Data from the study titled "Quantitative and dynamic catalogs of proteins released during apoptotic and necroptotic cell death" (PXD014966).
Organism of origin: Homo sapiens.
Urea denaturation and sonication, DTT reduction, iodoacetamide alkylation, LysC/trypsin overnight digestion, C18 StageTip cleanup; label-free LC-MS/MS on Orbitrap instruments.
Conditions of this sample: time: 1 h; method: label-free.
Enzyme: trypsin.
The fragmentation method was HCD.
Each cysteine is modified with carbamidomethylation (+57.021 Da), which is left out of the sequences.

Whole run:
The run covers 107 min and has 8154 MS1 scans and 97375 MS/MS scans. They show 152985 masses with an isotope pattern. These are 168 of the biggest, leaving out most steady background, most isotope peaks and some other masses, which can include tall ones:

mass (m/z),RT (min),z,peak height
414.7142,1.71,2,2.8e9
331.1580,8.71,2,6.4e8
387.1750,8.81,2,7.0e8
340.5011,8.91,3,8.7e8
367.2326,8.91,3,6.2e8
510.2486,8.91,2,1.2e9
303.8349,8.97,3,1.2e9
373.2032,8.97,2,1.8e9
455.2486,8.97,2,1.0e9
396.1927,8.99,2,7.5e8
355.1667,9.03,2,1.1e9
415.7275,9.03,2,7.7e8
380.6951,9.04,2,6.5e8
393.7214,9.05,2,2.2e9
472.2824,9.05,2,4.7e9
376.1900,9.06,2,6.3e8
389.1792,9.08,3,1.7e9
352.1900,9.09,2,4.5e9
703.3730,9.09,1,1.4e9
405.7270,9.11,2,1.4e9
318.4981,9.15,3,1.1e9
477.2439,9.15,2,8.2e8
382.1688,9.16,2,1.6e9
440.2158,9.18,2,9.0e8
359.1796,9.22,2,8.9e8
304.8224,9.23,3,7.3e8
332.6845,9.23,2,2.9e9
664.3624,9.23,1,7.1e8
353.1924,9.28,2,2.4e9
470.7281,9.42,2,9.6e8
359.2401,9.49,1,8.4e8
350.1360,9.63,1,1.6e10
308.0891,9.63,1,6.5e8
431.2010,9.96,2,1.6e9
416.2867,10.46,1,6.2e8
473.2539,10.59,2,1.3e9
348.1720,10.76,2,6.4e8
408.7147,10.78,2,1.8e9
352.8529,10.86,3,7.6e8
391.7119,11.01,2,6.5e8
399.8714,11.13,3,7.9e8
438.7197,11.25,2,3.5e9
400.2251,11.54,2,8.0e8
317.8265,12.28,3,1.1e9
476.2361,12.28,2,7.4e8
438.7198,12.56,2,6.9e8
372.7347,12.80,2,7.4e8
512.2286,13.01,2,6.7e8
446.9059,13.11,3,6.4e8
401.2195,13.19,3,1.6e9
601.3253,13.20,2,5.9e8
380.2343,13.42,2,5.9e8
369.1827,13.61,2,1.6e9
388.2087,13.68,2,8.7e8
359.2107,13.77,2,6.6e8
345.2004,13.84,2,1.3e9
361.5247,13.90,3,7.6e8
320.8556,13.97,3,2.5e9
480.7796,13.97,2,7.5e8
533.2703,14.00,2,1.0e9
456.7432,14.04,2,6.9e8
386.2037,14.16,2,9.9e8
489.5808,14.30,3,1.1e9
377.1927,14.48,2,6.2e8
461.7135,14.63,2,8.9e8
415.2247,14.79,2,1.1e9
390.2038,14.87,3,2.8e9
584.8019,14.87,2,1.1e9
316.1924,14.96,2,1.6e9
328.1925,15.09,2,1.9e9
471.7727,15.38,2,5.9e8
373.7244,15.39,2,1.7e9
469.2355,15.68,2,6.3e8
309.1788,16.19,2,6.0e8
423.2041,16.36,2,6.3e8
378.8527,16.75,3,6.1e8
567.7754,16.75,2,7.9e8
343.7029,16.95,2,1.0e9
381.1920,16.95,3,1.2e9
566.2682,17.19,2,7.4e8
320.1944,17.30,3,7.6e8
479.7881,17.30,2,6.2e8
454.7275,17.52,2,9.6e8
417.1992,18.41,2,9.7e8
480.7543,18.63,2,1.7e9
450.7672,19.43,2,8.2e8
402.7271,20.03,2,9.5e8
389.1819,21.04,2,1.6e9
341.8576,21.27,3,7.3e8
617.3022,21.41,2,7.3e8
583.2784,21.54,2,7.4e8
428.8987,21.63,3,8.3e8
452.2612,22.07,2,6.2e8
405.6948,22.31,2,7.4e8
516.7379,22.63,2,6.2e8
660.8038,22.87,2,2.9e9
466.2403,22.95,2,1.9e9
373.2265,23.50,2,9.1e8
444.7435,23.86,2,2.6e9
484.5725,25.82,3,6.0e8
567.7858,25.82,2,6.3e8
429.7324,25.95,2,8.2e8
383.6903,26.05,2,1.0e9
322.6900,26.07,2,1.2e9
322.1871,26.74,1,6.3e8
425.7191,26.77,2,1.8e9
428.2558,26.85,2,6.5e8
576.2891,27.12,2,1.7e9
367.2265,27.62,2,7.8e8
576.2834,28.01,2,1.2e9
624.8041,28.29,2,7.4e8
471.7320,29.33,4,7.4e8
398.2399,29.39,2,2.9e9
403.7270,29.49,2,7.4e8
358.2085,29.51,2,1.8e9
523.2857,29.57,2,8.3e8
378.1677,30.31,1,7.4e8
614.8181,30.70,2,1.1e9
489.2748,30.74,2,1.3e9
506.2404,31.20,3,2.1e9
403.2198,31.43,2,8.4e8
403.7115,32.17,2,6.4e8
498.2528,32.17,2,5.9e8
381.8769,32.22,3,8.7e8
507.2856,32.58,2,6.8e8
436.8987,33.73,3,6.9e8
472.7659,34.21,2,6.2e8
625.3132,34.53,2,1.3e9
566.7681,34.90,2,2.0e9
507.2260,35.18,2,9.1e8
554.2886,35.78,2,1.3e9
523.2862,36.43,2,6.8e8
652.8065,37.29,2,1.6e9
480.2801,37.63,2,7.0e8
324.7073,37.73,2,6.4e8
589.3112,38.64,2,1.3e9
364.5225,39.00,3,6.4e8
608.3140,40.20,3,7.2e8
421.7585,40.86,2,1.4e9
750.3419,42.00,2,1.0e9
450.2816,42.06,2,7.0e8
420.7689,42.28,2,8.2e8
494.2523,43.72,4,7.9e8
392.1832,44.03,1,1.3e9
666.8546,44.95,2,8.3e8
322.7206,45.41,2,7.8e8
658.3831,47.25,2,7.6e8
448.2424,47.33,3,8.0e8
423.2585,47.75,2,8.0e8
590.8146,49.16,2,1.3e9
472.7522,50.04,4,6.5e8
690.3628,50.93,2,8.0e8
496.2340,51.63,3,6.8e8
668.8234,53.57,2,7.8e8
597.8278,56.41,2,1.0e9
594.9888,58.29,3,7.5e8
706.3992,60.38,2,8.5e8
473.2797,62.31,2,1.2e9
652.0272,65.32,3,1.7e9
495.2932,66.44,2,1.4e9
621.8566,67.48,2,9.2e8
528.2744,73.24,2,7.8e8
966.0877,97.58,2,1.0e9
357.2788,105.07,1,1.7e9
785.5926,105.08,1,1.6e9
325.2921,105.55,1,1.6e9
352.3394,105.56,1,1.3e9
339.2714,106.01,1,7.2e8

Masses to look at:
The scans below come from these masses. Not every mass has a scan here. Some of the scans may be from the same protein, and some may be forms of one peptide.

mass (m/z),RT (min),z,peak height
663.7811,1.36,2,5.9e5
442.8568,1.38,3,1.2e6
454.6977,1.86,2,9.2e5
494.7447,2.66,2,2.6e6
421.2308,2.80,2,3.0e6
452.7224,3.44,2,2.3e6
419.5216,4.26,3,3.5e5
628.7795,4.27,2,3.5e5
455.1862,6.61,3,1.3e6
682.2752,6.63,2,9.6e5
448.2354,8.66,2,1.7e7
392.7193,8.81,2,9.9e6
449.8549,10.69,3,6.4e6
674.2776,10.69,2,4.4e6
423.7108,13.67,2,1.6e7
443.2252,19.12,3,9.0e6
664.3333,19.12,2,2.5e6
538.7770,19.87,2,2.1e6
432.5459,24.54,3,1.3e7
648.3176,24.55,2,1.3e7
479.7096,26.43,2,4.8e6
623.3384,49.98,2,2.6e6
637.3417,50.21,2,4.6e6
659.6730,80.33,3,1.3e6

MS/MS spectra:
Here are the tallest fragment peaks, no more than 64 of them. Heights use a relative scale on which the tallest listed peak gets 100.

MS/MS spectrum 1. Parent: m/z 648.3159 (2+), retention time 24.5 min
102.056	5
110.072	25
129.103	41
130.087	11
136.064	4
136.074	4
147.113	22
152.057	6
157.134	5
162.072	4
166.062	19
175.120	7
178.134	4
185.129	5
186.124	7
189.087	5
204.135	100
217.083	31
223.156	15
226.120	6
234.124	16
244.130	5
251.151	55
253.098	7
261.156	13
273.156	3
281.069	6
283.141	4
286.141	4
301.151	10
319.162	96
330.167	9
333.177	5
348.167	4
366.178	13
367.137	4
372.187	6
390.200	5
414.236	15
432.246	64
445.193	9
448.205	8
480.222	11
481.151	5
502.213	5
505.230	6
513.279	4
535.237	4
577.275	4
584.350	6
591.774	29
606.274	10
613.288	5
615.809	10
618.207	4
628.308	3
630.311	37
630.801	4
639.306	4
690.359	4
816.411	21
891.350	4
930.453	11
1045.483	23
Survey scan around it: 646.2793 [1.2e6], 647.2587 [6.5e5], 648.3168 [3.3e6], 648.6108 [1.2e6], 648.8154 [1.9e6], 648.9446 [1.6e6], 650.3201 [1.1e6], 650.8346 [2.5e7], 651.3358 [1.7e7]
Annotation: 251.151 is b2 | 129.103 is y1-H2O | 591.774 is y10++ | 110.072 is H immonium | 1045.483 is y9 | 147.113 is y1 | 816.411 is y7 | 223.156 is a2 | 366.178 is b3 | 261.156 is y2 | 480.222 is b4 | 130.087 is y1-NH3 | 930.453 is y8 | 606.274 is y5 | 330.167 is internal-LTD | 372.187 is y3-H2O | 505.230 is y4 | 390.200 is y3 | 102.056 is E immonium | 244.130 is y2-NH3 | 367.137 is internal-HDN | 690.359 is b6 | 639.306 is precursor-H2O++ | 577.275 is b5 | 348.167 is b3-H2O
Rank 1: LHDNPLTDENK, 0.99
From: N-alpha-acetyltransferase 15, NatA auxiliary subunit (NAA15, Q9BXJ9)

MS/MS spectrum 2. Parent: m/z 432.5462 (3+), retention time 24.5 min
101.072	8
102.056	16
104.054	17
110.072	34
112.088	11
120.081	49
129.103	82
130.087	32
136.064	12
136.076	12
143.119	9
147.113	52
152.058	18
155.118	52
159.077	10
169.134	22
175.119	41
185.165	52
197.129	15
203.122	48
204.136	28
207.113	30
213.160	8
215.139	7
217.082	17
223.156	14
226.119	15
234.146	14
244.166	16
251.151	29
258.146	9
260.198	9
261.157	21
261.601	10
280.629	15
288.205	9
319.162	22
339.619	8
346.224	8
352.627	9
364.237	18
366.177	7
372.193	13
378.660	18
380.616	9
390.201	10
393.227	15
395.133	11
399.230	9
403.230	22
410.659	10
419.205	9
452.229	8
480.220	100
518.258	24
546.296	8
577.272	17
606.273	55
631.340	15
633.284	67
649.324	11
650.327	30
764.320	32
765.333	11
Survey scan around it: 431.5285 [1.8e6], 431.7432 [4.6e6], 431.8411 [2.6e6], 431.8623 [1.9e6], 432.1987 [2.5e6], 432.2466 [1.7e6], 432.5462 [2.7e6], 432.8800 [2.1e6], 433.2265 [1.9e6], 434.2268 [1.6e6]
Same neutral mass as scan 1, in a different charge state and at about the same time. Shared peaks include scan 1's b2, b3, b4, b5, y1, y2, y3 and y5.
Annotation: 480.220 is b4 | 129.103 is y1-H2O | 606.273 is y5 | 147.113 is y1 | 110.072 is H immonium | 130.087 is y1-NH3 | 251.151 is b2 | 261.157 is y2 | 577.272 is b5 | 102.056 is E immonium | 280.629 is b5-NH3++ | 223.156 is a2 | 372.193 is y3-H2O | 390.201 is y3 | 452.229 is a4 | 366.177 is b3
Rank 1: LHDNPLTDENK, 0.99
From: N-alpha-acetyltransferase 15, NatA auxiliary subunit (NAA15, Q9BXJ9)

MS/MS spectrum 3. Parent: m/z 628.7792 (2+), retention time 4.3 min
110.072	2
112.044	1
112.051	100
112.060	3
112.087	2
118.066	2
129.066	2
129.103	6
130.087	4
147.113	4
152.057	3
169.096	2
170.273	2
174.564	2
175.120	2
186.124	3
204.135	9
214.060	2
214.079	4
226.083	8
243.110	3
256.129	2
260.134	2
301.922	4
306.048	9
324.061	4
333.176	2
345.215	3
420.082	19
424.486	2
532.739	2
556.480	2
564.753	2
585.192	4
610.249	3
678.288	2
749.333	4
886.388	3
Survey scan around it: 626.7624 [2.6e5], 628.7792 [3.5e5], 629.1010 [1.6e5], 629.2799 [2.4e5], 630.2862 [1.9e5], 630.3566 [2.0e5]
Annotation: 204.135 is y2 | 226.083 is b3-NH3 | 129.103 is y1-H2O | 147.113 is y1 | 749.333 is y7 | 130.087 is y1-NH3 | 243.110 is b3 | 886.388 is y8 | 186.124 is y2-H2O | 678.288 is y6 | 564.753 is y10++ | 333.176 is y3 | 129.066 is b2 | 110.072 is H immonium
Rank 1: GANQHATDEEGK, 0.99
From: Arf-GAP with coiled-coil, ANK repeat and PH domain-containing protein 2 (ACAP2, Q15057)

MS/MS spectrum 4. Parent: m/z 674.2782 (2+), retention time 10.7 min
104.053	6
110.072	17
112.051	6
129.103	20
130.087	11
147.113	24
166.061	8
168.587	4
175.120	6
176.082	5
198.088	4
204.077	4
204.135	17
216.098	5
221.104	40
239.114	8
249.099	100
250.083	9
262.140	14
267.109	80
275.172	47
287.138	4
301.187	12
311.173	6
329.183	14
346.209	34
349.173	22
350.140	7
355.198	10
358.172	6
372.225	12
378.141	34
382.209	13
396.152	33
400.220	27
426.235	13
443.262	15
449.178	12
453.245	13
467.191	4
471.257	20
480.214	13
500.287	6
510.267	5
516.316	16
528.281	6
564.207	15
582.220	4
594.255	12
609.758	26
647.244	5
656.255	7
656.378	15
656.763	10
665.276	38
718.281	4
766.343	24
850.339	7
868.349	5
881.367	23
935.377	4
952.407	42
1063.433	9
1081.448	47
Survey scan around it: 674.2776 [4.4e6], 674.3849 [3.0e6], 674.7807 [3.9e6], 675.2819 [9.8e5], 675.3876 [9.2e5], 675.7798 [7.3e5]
Annotation: 249.099 is b2-H2O | 267.109 is b2 | 1081.448 is y10 | 952.407 is y9 | 665.276 is precursor-H2O++ | 378.141 is b3-H2O | 396.152 is b3 | 609.758 is y11++ | 766.343 is y7 | 147.113 is y1 | 881.367 is y8 | 349.173 is y3 | 129.103 is y1-H2O | 110.072 is H immonium | 564.207 is b5-H2O | 262.140 is y2 | 480.214 is y4 | 594.255 is y5 | 449.178 is b4-H2O | 130.087 is y1-NH3 | 1063.433 is y10-H2O | 239.114 is a2 | 850.339 is b8-H2O | 104.053 is M immonium | 868.349 is b8 | 287.138 is internal-TAN | 467.191 is b4 | 582.220 is b5 | 935.377 is y9-NH3
Rank 1: EHEADTANMSDK, 0.99
From: N-alpha-acetyltransferase 15, NatA auxiliary subunit (NAA15, Q9BXJ9)

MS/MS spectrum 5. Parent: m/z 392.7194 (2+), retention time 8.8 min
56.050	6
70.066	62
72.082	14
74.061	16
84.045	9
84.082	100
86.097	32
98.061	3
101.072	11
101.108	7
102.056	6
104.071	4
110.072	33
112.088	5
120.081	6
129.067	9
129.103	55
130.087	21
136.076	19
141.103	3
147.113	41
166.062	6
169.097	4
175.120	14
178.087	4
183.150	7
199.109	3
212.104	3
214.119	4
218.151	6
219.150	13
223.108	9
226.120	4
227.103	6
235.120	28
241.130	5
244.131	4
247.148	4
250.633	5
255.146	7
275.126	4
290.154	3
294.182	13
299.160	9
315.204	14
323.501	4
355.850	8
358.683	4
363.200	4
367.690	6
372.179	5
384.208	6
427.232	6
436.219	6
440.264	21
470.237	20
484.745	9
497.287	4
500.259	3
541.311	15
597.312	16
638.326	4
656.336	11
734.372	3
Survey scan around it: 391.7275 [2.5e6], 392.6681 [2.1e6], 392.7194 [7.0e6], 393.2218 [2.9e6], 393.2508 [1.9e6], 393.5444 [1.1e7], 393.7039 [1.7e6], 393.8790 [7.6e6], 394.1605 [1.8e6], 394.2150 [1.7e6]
Annotation: 84.082 is K-NH3 immonium | 70.066 is P immonium | 440.264 is y4 | 74.061 is T immonium | 541.311 is y5 | 175.120 is y1 | 656.336 is y6 | 101.108 is a1 | 255.146 is y2-NH3 | 384.208 is precursor-NH3++ | 227.103 is b2-NH3 | 112.088 is R-NH3 immonium | 226.120 is b2-H2O | 244.131 is b2 | 638.326 is y6-H2O
Rank 1: KDTPAPR, 0.70
From: Sulfotransferase 1A1 (SULT1A1, P50225), if the peptide is right

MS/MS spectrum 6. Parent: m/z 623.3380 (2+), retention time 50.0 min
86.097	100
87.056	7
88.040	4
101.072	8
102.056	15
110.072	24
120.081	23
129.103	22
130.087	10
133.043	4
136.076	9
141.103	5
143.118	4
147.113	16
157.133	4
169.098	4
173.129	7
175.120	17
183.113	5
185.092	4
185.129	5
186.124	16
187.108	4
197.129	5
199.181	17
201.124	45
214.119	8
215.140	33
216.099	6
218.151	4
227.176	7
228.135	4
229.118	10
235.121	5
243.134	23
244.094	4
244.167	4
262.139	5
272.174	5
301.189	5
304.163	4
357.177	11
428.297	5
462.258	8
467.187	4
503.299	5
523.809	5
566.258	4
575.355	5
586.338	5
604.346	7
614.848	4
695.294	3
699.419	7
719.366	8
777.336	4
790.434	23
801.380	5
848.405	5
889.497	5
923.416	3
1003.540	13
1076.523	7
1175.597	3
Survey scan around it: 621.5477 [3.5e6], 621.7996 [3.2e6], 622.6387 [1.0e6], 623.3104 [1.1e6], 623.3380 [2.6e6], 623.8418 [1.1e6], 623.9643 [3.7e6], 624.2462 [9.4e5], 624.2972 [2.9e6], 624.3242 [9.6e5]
Annotation: 86.097 is L/I immonium | 215.140 is a2 | 790.434 is y7 | 243.134 is b2 | 129.103 is y1-H2O | 147.113 is y1 | 102.056 is E immonium | 1003.540 is y9 | 357.177 is b3 | 130.087 is y1-NH3 | 101.072 is Q immonium | 462.258 is y4 | 87.056 is N immonium | 889.497 is y8 | 262.139 is y2 | 88.040 is D immonium
Rank 1: LENVSQLSLDK, 0.99
From: Poly(ADP-ribose) glycohydrolase (PARG, Q86W56)

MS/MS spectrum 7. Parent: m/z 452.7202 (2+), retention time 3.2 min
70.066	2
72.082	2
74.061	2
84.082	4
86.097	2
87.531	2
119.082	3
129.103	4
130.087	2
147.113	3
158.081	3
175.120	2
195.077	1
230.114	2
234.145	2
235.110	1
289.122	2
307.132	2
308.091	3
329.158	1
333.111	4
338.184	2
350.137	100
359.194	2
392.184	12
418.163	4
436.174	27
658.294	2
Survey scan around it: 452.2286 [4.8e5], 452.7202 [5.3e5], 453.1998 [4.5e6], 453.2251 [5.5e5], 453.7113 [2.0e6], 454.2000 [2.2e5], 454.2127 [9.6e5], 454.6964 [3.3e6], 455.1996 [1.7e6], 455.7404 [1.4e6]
Annotation: 84.082 is K-NH3 immonium | 129.103 is y1-H2O | 147.113 is y1 | 74.061 is a1 | 130.087 is y1-NH3 | 230.114 is b2 | 658.294 is y6-NH3 | 70.066 is P immonium | 359.194 is y3 | 329.158 is y6-H2O++
Rank 1: TQQTSPDK, 0.90
From: N-alpha-acetyltransferase 15, NatA auxiliary subunit (NAA15, Q9BXJ9)

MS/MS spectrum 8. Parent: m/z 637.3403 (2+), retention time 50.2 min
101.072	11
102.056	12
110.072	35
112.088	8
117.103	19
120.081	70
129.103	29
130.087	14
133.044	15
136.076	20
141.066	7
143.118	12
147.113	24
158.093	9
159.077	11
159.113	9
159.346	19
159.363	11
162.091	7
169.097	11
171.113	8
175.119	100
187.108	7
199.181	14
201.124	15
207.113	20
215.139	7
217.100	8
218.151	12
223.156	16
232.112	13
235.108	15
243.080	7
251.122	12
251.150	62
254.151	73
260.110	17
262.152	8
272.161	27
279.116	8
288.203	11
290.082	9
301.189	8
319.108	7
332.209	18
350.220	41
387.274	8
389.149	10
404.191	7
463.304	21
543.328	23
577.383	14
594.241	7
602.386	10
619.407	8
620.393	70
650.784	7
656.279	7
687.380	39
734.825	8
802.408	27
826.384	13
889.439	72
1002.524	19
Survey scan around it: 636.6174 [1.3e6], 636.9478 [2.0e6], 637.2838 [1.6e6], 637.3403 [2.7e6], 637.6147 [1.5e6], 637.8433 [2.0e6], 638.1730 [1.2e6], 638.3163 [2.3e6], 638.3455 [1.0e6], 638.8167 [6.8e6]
Annotation: 175.119 is y1 | 254.151 is b3-H2O | 889.439 is y9 | 687.380 is y7 | 272.161 is b3 | 802.408 is y8 | 543.328 is y5 | 1002.524 is y10 | 159.077 is b2 | 158.093 is y1-NH3 | 262.152 is y2 | 112.088 is R-NH3 immonium | 141.066 is b2-H2O
Rank 1: GTLLSDGSPALSR, 0.99
From: Rho guanine nucleotide exchange factor 18 (ARHGEF18, Q6ZSZ5)
Probable second peptide in the scan: VCEVCSAYLGLHDNDR [z=3] - 389.149 is b3 | 404.191 is y3 | 656.279 is y5 | 826.384 is y7

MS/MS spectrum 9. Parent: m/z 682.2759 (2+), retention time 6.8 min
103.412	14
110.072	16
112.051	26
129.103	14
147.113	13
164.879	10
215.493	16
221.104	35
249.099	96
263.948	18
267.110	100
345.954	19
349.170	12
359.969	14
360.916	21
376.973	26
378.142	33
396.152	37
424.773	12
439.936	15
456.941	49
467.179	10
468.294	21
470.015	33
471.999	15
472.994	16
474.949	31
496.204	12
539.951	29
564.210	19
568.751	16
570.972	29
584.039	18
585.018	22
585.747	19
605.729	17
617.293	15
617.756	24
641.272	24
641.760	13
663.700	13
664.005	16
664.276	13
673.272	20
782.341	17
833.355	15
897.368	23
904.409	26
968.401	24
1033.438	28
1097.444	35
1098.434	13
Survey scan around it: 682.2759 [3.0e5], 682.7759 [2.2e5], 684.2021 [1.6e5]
Against scan 4, this peptide measures about 16.00 Da heavier. The peaks in common include scan 4's b2, b3, y1 and y3. Moved by the same mass: scan 4's y4 to 496.204, y7 to 782.341, y8 to 897.368, y9 to 968.401, y10 to 1097.444.
Annotation: 267.110 is b2 | 249.099 is b2-H2O | 396.152 is b3 | 1097.444 is y10 | 378.142 is b3-H2O | 968.401 is y9 | 617.756 is y11++ | 897.368 is y8 | 673.272 is precursor-H2O++ | 564.210 is b5-H2O | 782.341 is y7 | 110.072 is H immonium | 617.293 is y6-CH4SO | 129.103 is y1-H2O | 147.113 is y1 | 349.170 is y3 | 496.204 is y4
Rank 1: EHEADTANM(+15.99)SDK, 0.99
From: N-alpha-acetyltransferase 15, NatA auxiliary subunit (NAA15, Q9BXJ9)

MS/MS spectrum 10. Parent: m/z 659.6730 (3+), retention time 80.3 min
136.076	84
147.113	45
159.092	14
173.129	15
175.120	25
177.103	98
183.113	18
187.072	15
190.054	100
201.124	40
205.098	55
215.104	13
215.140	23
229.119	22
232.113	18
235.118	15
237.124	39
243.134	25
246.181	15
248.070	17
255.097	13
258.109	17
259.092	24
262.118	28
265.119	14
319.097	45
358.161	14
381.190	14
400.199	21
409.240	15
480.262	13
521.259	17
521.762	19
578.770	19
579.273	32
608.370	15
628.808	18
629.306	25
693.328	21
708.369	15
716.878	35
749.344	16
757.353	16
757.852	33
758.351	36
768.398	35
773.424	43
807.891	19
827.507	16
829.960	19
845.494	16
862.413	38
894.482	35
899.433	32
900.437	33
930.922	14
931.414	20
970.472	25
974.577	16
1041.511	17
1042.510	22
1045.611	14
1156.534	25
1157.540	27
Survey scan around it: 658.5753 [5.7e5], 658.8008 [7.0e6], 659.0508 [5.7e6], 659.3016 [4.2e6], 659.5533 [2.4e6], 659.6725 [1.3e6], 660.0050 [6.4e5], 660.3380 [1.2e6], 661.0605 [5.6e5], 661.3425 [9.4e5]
Annotation: 190.054 is b1 | 136.076 is Y immonium | 319.097 is b2 | 147.113 is y1 | 773.424 is y13++ | 716.878 is y12++ | 894.482 is y15++ | 829.960 is y14++ | 521.259 is y4-NH3 | 246.181 is y2 | 708.369 is y12-NH3++ | 255.097 is b2-CH4SO
Rank 1: (+42.01)-M(+15.99)ELIQDTSRPPLEYVK, 0.90
From: Sulfotransferase 1A1 (SULT1A1, P50225) (or a close relative)

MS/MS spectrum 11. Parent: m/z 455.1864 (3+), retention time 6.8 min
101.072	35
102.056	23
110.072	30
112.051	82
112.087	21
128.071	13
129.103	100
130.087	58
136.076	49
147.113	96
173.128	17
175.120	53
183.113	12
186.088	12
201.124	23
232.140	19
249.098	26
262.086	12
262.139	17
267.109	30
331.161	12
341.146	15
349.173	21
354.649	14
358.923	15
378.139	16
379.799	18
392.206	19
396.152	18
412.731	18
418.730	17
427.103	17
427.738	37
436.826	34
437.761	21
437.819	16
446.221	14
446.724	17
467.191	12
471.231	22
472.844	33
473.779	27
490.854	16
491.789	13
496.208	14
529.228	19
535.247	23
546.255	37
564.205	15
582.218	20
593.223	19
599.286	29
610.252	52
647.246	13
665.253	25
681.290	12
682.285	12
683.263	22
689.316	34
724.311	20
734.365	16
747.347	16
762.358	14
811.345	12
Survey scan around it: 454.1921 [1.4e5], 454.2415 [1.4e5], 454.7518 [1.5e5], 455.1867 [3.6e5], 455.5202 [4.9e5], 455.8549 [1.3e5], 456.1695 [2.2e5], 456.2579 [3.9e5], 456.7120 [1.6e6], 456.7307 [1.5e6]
Same neutral mass as scan 9, in a different charge state and at about the same time. Shared peaks include scan 9's b2, b3, y1, y3 and y4.
Annotation: 129.103 is y1-H2O | 147.113 is y1 | 130.087 is y1-NH3 | 610.252 is y5 | 546.255 is y5-CH4SO | 110.072 is H immonium | 267.109 is b2 | 249.098 is b2-H2O | 665.253 is b6-H2O | 102.056 is a1 | 683.263 is b6 | 349.173 is y3 | 582.218 is b5 | 593.223 is y5-NH3 | 396.152 is b3 | 262.139 is y2 | 378.139 is b3-H2O | 564.205 is b5-H2O | 341.146 is y6++ | 496.208 is y4 | 467.191 is b4 | 331.161 is y3-H2O | 681.290 is y6
Rank 1: EHEADTANM(+15.99)SDK, 0.99
From: N-alpha-acetyltransferase 15, NatA auxiliary subunit (NAA15, Q9BXJ9)

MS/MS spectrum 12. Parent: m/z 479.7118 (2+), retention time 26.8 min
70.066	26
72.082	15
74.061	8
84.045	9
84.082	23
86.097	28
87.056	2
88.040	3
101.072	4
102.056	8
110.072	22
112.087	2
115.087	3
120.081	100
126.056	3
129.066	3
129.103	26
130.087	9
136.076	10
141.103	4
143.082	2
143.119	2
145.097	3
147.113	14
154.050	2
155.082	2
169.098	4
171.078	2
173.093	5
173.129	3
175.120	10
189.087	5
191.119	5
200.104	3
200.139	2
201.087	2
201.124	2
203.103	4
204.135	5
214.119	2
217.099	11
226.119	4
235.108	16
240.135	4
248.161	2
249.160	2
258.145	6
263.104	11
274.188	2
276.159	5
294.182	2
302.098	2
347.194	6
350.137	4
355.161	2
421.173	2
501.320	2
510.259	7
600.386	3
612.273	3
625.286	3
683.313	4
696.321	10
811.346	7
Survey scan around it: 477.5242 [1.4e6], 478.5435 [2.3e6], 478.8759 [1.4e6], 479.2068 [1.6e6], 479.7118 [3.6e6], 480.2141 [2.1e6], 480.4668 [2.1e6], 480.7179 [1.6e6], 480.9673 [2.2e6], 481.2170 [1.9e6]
Annotation: 120.081 is F immonium | 129.103 is y1-H2O | 84.082 is K-NH3 immonium | 235.108 is a2 | 147.113 is y1 | 263.104 is b2 | 136.076 is Y immonium | 696.321 is y6 | 84.045 is E-H2O immonium | 130.087 is y1-NH3 | 102.056 is E immonium | 510.259 is y4 | 811.346 is y7 | 347.194 is y3 | 258.145 is y2-H2O | 276.159 is y2 | 350.137 is internal-ADY | 88.040 is D immonium | 625.286 is y5 | 302.098 is internal-DAD | 421.173 is internal-ADYA
Rank 1: FDADYAEK, 0.99
From: Sulfotransferase 1A1 (SULT1A1, P50225) (or a close relative)

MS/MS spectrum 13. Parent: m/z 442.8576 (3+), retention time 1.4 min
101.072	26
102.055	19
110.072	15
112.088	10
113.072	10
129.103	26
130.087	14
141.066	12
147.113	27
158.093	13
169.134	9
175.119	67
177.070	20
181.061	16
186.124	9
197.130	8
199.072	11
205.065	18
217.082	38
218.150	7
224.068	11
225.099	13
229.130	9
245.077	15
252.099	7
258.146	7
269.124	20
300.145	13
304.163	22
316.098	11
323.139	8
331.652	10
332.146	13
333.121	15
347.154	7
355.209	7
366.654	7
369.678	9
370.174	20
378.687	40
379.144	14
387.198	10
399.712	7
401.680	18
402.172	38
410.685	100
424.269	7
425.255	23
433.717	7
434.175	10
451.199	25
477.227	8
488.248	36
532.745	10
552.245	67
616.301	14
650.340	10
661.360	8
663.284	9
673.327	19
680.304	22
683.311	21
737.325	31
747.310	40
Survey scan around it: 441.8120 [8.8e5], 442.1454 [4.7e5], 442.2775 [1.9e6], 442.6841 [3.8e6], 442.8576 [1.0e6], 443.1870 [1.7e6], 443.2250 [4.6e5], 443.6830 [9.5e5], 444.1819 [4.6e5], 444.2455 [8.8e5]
Annotation: 217.082 is a2 | 147.113 is y1 | 129.103 is y1-H2O | 102.055 is E immonium | 110.072 is H immonium | 245.077 is b2 | 130.087 is y1-NH3 | 650.340 is y6 | 532.745 is y10-H2O++ | 477.227 is y9++ | 218.150 is y2 | 355.209 is y3
Rank 1: DEESSEGTHHAK, 0.90
From: Nipped-B-like protein (NIPBL, Q6KC79)
Probable second peptide in the scan: M(+15.99)GQTM(+15.99)ER [z=2] - 175.119 is y1 | 205.065 is b2 | 304.163 is y2 | 333.121 is b3 | 451.199 is y3 | 552.245 is y4 | 680.304 is y5 | 737.325 is y6

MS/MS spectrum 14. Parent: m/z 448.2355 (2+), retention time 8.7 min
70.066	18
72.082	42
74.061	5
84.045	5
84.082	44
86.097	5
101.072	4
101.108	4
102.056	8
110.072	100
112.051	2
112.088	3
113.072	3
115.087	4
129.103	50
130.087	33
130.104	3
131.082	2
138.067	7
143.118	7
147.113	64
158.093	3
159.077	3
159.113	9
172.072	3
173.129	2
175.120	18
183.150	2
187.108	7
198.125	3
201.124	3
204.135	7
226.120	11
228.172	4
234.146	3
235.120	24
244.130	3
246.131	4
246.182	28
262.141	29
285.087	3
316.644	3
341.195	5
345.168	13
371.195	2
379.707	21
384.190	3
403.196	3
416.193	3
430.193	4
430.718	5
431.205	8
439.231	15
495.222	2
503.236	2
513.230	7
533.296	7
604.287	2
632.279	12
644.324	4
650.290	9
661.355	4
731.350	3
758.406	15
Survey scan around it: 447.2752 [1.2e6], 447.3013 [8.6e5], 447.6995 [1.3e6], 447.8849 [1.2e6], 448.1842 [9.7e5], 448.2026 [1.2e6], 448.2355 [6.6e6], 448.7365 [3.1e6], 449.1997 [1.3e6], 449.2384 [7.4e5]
Annotation: 110.072 is H immonium | 147.113 is y1 | 129.103 is y1-H2O | 84.082 is K-NH3 immonium | 72.082 is V immonium | 130.087 is y1-NH3 | 246.182 is y2 | 235.120 is b2 | 379.707 is y7++ | 70.066 is P immonium | 439.231 is precursor-H2O++ | 758.406 is y7 | 345.168 is b3-H2O | 632.279 is b6-H2O | 226.120 is internal-PQ | 650.290 is b6 | 102.056 is E immonium | 533.296 is y5 | 513.230 is internal-PQGTE | 84.045 is E-H2O immonium | 74.061 is T immonium | 101.108 is K immonium | 101.072 is Q immonium | 644.324 is y6-NH3 | 228.172 is y2-H2O | 661.355 is y6 | 384.190 is internal-PQGT | 130.104 is y1-H2O M+1 | 731.350 is b7-H2O | 198.125 is internal-PQ-CO | 159.077 is internal-GT | 316.644 is b6-H2O++ | 371.195 is y7-NH3++ | 131.082 is internal-GT-CO | 503.236 is b5-H2O
Rank 1: HPQGTEVK, 0.99
From: Protein archease (ZBTB8OS, Q8IWT0)

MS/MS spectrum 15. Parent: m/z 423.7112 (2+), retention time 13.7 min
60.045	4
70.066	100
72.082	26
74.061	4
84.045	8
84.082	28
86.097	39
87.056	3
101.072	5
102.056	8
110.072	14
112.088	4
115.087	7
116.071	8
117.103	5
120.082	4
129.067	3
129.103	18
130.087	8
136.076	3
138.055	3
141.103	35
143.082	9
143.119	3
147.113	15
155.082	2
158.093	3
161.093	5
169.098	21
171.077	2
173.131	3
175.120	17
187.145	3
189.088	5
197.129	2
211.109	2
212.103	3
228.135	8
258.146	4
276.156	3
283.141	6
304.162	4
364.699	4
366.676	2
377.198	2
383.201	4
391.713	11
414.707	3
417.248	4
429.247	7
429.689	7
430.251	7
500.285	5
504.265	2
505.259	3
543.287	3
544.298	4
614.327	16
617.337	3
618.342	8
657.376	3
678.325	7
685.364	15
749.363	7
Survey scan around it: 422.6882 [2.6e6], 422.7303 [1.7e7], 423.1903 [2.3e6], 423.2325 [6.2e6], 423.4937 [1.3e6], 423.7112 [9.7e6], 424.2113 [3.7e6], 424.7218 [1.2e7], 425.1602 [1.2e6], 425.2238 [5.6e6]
Annotation: 70.066 is P immonium | 86.097 is L/I immonium | 141.103 is a2 | 169.098 is b2 | 175.120 is y1 | 614.327 is y5-CH4SO | 685.364 is y6-CH4SO | 391.713 is precursor-CH4SO++ | 84.045 is E-H2O immonium | 102.056 is E immonium | 749.363 is y6 | 678.325 is y5 | 283.141 is b3 | 500.285 is y4-CH4SO | 112.088 is R-NH3 immonium | 417.248 is y3 | 304.162 is y2 | 414.707 is precursor-H2O++ | 87.056 is N immonium | 158.093 is y1-NH3 | 366.676 is y6-NH3++
Rank 1: PANM(+15.99)LER, 0.99
From: N-alpha-acetyltransferase 15, NatA auxiliary subunit (NAA15, Q9BXJ9)

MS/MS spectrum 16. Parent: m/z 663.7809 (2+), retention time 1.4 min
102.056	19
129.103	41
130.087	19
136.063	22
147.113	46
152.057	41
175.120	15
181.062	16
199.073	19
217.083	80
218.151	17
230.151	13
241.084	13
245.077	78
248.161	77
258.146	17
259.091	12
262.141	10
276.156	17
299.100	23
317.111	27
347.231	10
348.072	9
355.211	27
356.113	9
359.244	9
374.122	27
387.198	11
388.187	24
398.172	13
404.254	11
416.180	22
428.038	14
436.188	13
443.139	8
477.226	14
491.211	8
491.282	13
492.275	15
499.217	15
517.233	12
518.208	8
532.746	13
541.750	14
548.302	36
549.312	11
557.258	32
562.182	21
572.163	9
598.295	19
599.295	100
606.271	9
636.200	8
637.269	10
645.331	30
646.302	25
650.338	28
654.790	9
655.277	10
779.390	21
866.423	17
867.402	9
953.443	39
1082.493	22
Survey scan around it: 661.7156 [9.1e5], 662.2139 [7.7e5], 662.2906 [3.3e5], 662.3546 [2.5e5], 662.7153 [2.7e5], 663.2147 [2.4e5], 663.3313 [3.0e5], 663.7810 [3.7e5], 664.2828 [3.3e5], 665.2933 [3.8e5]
The same neutral mass as scan 13, at another charge and at about the same time. The peaks in common include scan 13's b2, y1, y2, y3, y6 and y9++.
Annotation: 217.083 is a2 | 245.077 is b2 | 147.113 is y1 | 129.103 is y1-H2O | 953.443 is y9 | 650.338 is y6 | 355.211 is y3 | 374.122 is b3 | 1082.493 is y10 | 779.390 is y7 | 102.056 is E immonium | 130.087 is y1-NH3 | 218.151 is y2 | 866.423 is y8 | 492.275 is y4 | 477.226 is y9++ | 541.750 is y10++ | 532.746 is y10-H2O++ | 655.277 is precursor-NH3++ | 606.271 is y11++ | 356.113 is b3-H2O | 443.139 is b4-H2O
Rank 1: DEESSEGTHHAK, 0.99
From: Nipped-B-like protein (NIPBL, Q6KC79)

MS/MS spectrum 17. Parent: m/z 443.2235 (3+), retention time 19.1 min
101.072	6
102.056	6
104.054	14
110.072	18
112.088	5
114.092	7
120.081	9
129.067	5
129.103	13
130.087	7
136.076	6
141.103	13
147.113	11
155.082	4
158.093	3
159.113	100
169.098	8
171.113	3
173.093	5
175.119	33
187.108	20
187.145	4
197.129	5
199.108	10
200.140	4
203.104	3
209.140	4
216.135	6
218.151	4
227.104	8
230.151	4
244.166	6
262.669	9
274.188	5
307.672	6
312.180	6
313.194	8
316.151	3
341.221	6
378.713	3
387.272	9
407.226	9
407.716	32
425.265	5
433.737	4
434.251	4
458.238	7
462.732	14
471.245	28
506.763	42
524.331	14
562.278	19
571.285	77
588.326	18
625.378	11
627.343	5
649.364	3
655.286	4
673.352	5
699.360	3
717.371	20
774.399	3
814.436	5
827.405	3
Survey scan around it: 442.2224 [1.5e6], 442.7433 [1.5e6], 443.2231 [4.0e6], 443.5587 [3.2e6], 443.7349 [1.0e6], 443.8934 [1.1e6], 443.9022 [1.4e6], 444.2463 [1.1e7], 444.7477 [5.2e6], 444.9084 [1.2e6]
Annotation: 159.113 is a2 | 571.285 is y10++ | 506.763 is y9++ | 175.119 is y1 | 471.245 is y8++ | 187.108 is b2 | 562.278 is y10-H2O++ | 462.732 is y8-NH3++ | 199.108 is internal-PT | 169.098 is b2-H2O | 458.238 is y4 | 307.672 is y5++ | 102.056 is E immonium | 112.088 is R-NH3 immonium | 155.082 is internal-PG | 171.113 is internal-PT-CO | 158.093 is y1-NH3 | 316.151 is b3 | 827.405 is y7-NH3
Rank 1: SVEAPTERPGER, 0.99
From: Gem-associated protein 8 (GEMIN8, Q9NWZ8)

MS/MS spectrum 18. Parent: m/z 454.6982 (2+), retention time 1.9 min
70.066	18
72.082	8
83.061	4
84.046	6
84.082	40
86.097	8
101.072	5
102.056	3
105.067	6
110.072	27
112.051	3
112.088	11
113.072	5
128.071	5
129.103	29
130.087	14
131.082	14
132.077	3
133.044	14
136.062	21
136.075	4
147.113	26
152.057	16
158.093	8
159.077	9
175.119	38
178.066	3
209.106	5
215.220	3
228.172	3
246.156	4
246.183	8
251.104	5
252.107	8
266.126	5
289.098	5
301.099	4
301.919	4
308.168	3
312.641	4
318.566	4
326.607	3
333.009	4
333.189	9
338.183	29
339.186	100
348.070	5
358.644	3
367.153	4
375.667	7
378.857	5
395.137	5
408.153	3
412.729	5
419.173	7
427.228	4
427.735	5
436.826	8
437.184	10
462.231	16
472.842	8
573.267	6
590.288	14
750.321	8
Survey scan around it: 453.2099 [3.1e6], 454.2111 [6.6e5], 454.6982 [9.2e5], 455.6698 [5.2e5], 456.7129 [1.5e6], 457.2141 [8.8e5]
Annotation: 175.119 is y1 | 462.231 is y4 | 590.288 is y5 | 131.082 is a2 | 133.044 is C(cam) immonium | 112.088 is R-NH3 immonium | 159.077 is b2 | 333.189 is y3 | 158.093 is y1-NH3 | 750.321 is y6 | 419.173 is y7++ | 375.667 is y6++ | 84.046 is E-H2O immonium | 573.267 is y5-NH3 | 101.072 is Q immonium | 367.153 is y6-NH3++ | 246.156 is y2 | 301.099 is b3-H2O | 102.056 is E immonium
Rank 1: ASCQESAR, 0.99
From: NF-kappa-B essential modulator (IKBKG, Q9Y6K9)

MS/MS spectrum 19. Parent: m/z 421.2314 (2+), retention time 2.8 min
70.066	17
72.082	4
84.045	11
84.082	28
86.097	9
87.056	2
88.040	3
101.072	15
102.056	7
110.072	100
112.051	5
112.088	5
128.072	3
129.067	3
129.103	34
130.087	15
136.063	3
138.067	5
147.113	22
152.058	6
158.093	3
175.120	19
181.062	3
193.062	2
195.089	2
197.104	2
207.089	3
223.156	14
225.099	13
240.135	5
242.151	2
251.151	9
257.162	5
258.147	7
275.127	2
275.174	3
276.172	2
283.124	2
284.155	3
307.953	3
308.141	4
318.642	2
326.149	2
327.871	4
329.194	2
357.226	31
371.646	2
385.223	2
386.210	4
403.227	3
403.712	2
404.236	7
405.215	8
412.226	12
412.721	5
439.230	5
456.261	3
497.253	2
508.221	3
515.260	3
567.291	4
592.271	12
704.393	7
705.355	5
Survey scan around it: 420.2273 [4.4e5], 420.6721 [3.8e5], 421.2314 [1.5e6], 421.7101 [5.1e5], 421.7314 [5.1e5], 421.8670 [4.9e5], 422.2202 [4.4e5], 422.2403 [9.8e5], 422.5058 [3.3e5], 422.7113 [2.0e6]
Annotation: 110.072 is H immonium | 129.103 is y1-H2O | 84.082 is K-NH3 immonium | 147.113 is y1 | 101.072 is Q immonium | 130.087 is y1-NH3 | 225.099 is b2 | 412.226 is precursor-H2O++ | 84.045 is Q-NH3 immonium | 86.097 is L/I immonium | 258.147 is y2-NH3 | 704.393 is y6 | 439.230 is b4 | 257.162 is y2-H2O | 412.721 is precursor-NH3++ | 386.210 is y3-NH3 | 308.141 is b3-H2O | 567.291 is b5 | 275.174 is y2 | 207.089 is b2-H2O | 403.227 is y3 | 242.151 is internal-IQ | 326.149 is b3 | 197.104 is a2 | 385.223 is y3-H2O
Rank 1: HSTIQQK, 0.99
From: Arf-GAP with coiled-coil, ANK repeat and PH domain-containing protein 2 (ACAP2, Q15057)

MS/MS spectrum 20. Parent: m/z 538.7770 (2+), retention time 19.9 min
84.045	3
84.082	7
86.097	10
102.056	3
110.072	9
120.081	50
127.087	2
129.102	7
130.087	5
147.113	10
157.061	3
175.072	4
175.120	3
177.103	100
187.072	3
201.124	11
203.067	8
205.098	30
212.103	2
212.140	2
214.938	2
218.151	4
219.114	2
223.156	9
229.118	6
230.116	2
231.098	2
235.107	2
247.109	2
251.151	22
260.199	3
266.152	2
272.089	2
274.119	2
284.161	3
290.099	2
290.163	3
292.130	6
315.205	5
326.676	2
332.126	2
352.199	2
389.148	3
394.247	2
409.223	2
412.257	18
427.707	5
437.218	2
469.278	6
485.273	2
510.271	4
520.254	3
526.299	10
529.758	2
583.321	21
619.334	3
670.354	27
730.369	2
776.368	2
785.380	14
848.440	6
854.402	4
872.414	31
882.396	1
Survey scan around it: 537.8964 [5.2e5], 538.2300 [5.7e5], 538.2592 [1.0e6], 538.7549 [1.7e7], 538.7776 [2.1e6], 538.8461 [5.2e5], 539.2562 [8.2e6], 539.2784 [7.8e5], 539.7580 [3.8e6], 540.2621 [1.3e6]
Annotation: 201.124 is a2 | 147.113 is y1 | 86.097 is L/I immonium | 129.102 is y1-H2O | 84.082 is K-NH3 immonium | 848.440 is y7 | 229.118 is b2 | 130.087 is y1-NH3 | 84.045 is E-H2O immonium | 102.056 is E immonium | 619.334 is y5 | 260.199 is y2 | 730.369 is y6-NH3
Rank 1: VETQTEELK, 0.90
From: Nipped-B-like protein (NIPBL, Q6KC79)

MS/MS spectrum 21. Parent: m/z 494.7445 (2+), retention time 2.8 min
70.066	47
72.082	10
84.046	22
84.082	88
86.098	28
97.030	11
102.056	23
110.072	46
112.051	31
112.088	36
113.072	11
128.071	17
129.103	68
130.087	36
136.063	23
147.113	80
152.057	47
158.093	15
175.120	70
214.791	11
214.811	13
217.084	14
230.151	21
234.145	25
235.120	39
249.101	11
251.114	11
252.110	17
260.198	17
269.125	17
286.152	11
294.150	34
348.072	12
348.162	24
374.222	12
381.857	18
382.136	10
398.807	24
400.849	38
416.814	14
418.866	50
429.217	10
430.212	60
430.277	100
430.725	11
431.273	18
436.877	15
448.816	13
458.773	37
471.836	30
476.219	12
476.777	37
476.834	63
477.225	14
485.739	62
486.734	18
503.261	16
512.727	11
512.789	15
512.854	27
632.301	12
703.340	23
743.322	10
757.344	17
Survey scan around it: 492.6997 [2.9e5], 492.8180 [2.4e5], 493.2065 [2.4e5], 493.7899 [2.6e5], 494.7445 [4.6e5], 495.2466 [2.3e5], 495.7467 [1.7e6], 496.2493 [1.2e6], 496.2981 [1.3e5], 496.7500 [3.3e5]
Annotation: 175.120 is y1 | 485.739 is precursor-H2O++ | 112.088 is R-NH3 immonium | 703.340 is y6 | 102.056 is a1 | 84.046 is E-H2O immonium | 269.125 is b2-NH3 | 503.261 is y4 | 158.093 is y1-NH3 | 632.301 is y5 | 374.222 is y3 | 286.152 is b2
Rank 1: ERAEEQAR, 0.99
From: Spliceosome-associated protein CWC15 homolog (CWC15, Q9P013)

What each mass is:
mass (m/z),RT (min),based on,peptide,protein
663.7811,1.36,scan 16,DEESSEGTHHAK,NIPBL
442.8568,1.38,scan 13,DEESSEGTHHAK,NIPBL
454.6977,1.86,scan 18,ASCQESAR,IKBKG
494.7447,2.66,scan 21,ERAEEQAR,CWC15
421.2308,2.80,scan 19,HSTIQQK,ACAP2
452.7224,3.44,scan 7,TQQTSPDK,NAA15
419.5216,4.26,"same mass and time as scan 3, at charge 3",GANQHATDEEGK,ACAP2
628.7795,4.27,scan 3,GANQHATDEEGK,ACAP2
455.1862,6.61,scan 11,EHEADTANM(+15.99)SDK,NAA15
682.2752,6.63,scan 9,EHEADTANM(+15.99)SDK,NAA15
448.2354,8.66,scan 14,HPQGTEVK,ZBTB8OS
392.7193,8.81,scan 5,KDTPAPR (uncertain),"SULT1A1, if the peptide is right"
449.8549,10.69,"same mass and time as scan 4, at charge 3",EHEADTANMSDK,NAA15
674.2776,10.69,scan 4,EHEADTANMSDK,NAA15
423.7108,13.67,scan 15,PANM(+15.99)LER,NAA15
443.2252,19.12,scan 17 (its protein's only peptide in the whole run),SVEAPTERPGER,GEMIN8 (rests on one peptide)
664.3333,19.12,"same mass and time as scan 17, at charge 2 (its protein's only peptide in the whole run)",SVEAPTERPGER,GEMIN8 (rests on one peptide)
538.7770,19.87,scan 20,VETQTEELK,NIPBL
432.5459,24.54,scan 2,LHDNPLTDENK,NAA15
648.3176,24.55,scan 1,LHDNPLTDENK,NAA15
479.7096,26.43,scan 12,FDADYAEK,SULT1A1 (or a close relative)
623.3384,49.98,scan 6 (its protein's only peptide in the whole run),LENVSQLSLDK,PARG (rests on one peptide)
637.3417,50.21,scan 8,GTLLSDGSPALSR,ARHGEF18
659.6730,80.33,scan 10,(+42.01)-M(+15.99)ELIQDTSRPPLEYVK,SULT1A1 (or a close relative)

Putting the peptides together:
- Scans 1, 2, 4, 7, 9, 11 and 15: 4 peptides of N-alpha-acetyltransferase 15, NatA auxiliary subunit (NAA15, Q9BXJ9). These scans cover residues 177-184, 270-276 and 568-590 of its 866 residues.
- Scans 3 and 19: 2 peptides of Arf-GAP with coiled-coil, ANK repeat and PH domain-containing protein 2 (ACAP2, Q15057). These scans cover residues 242-248 and 697-708 of its 778 residues.
- Scans 10 and 12: 2 peptides of Sulfotransferase 1A1 (SULT1A1, P50225). These scans cover residues 1-16 and 276-283 of its 295 residues. Each could also come from a close relative. Scan 5 may belong here too.
- Scans 13, 16 and 20: 2 peptides of Nipped-B-like protein (NIPBL, Q6KC79). These scans cover residues 644-652 and 1697-1708 of its 2804 residues.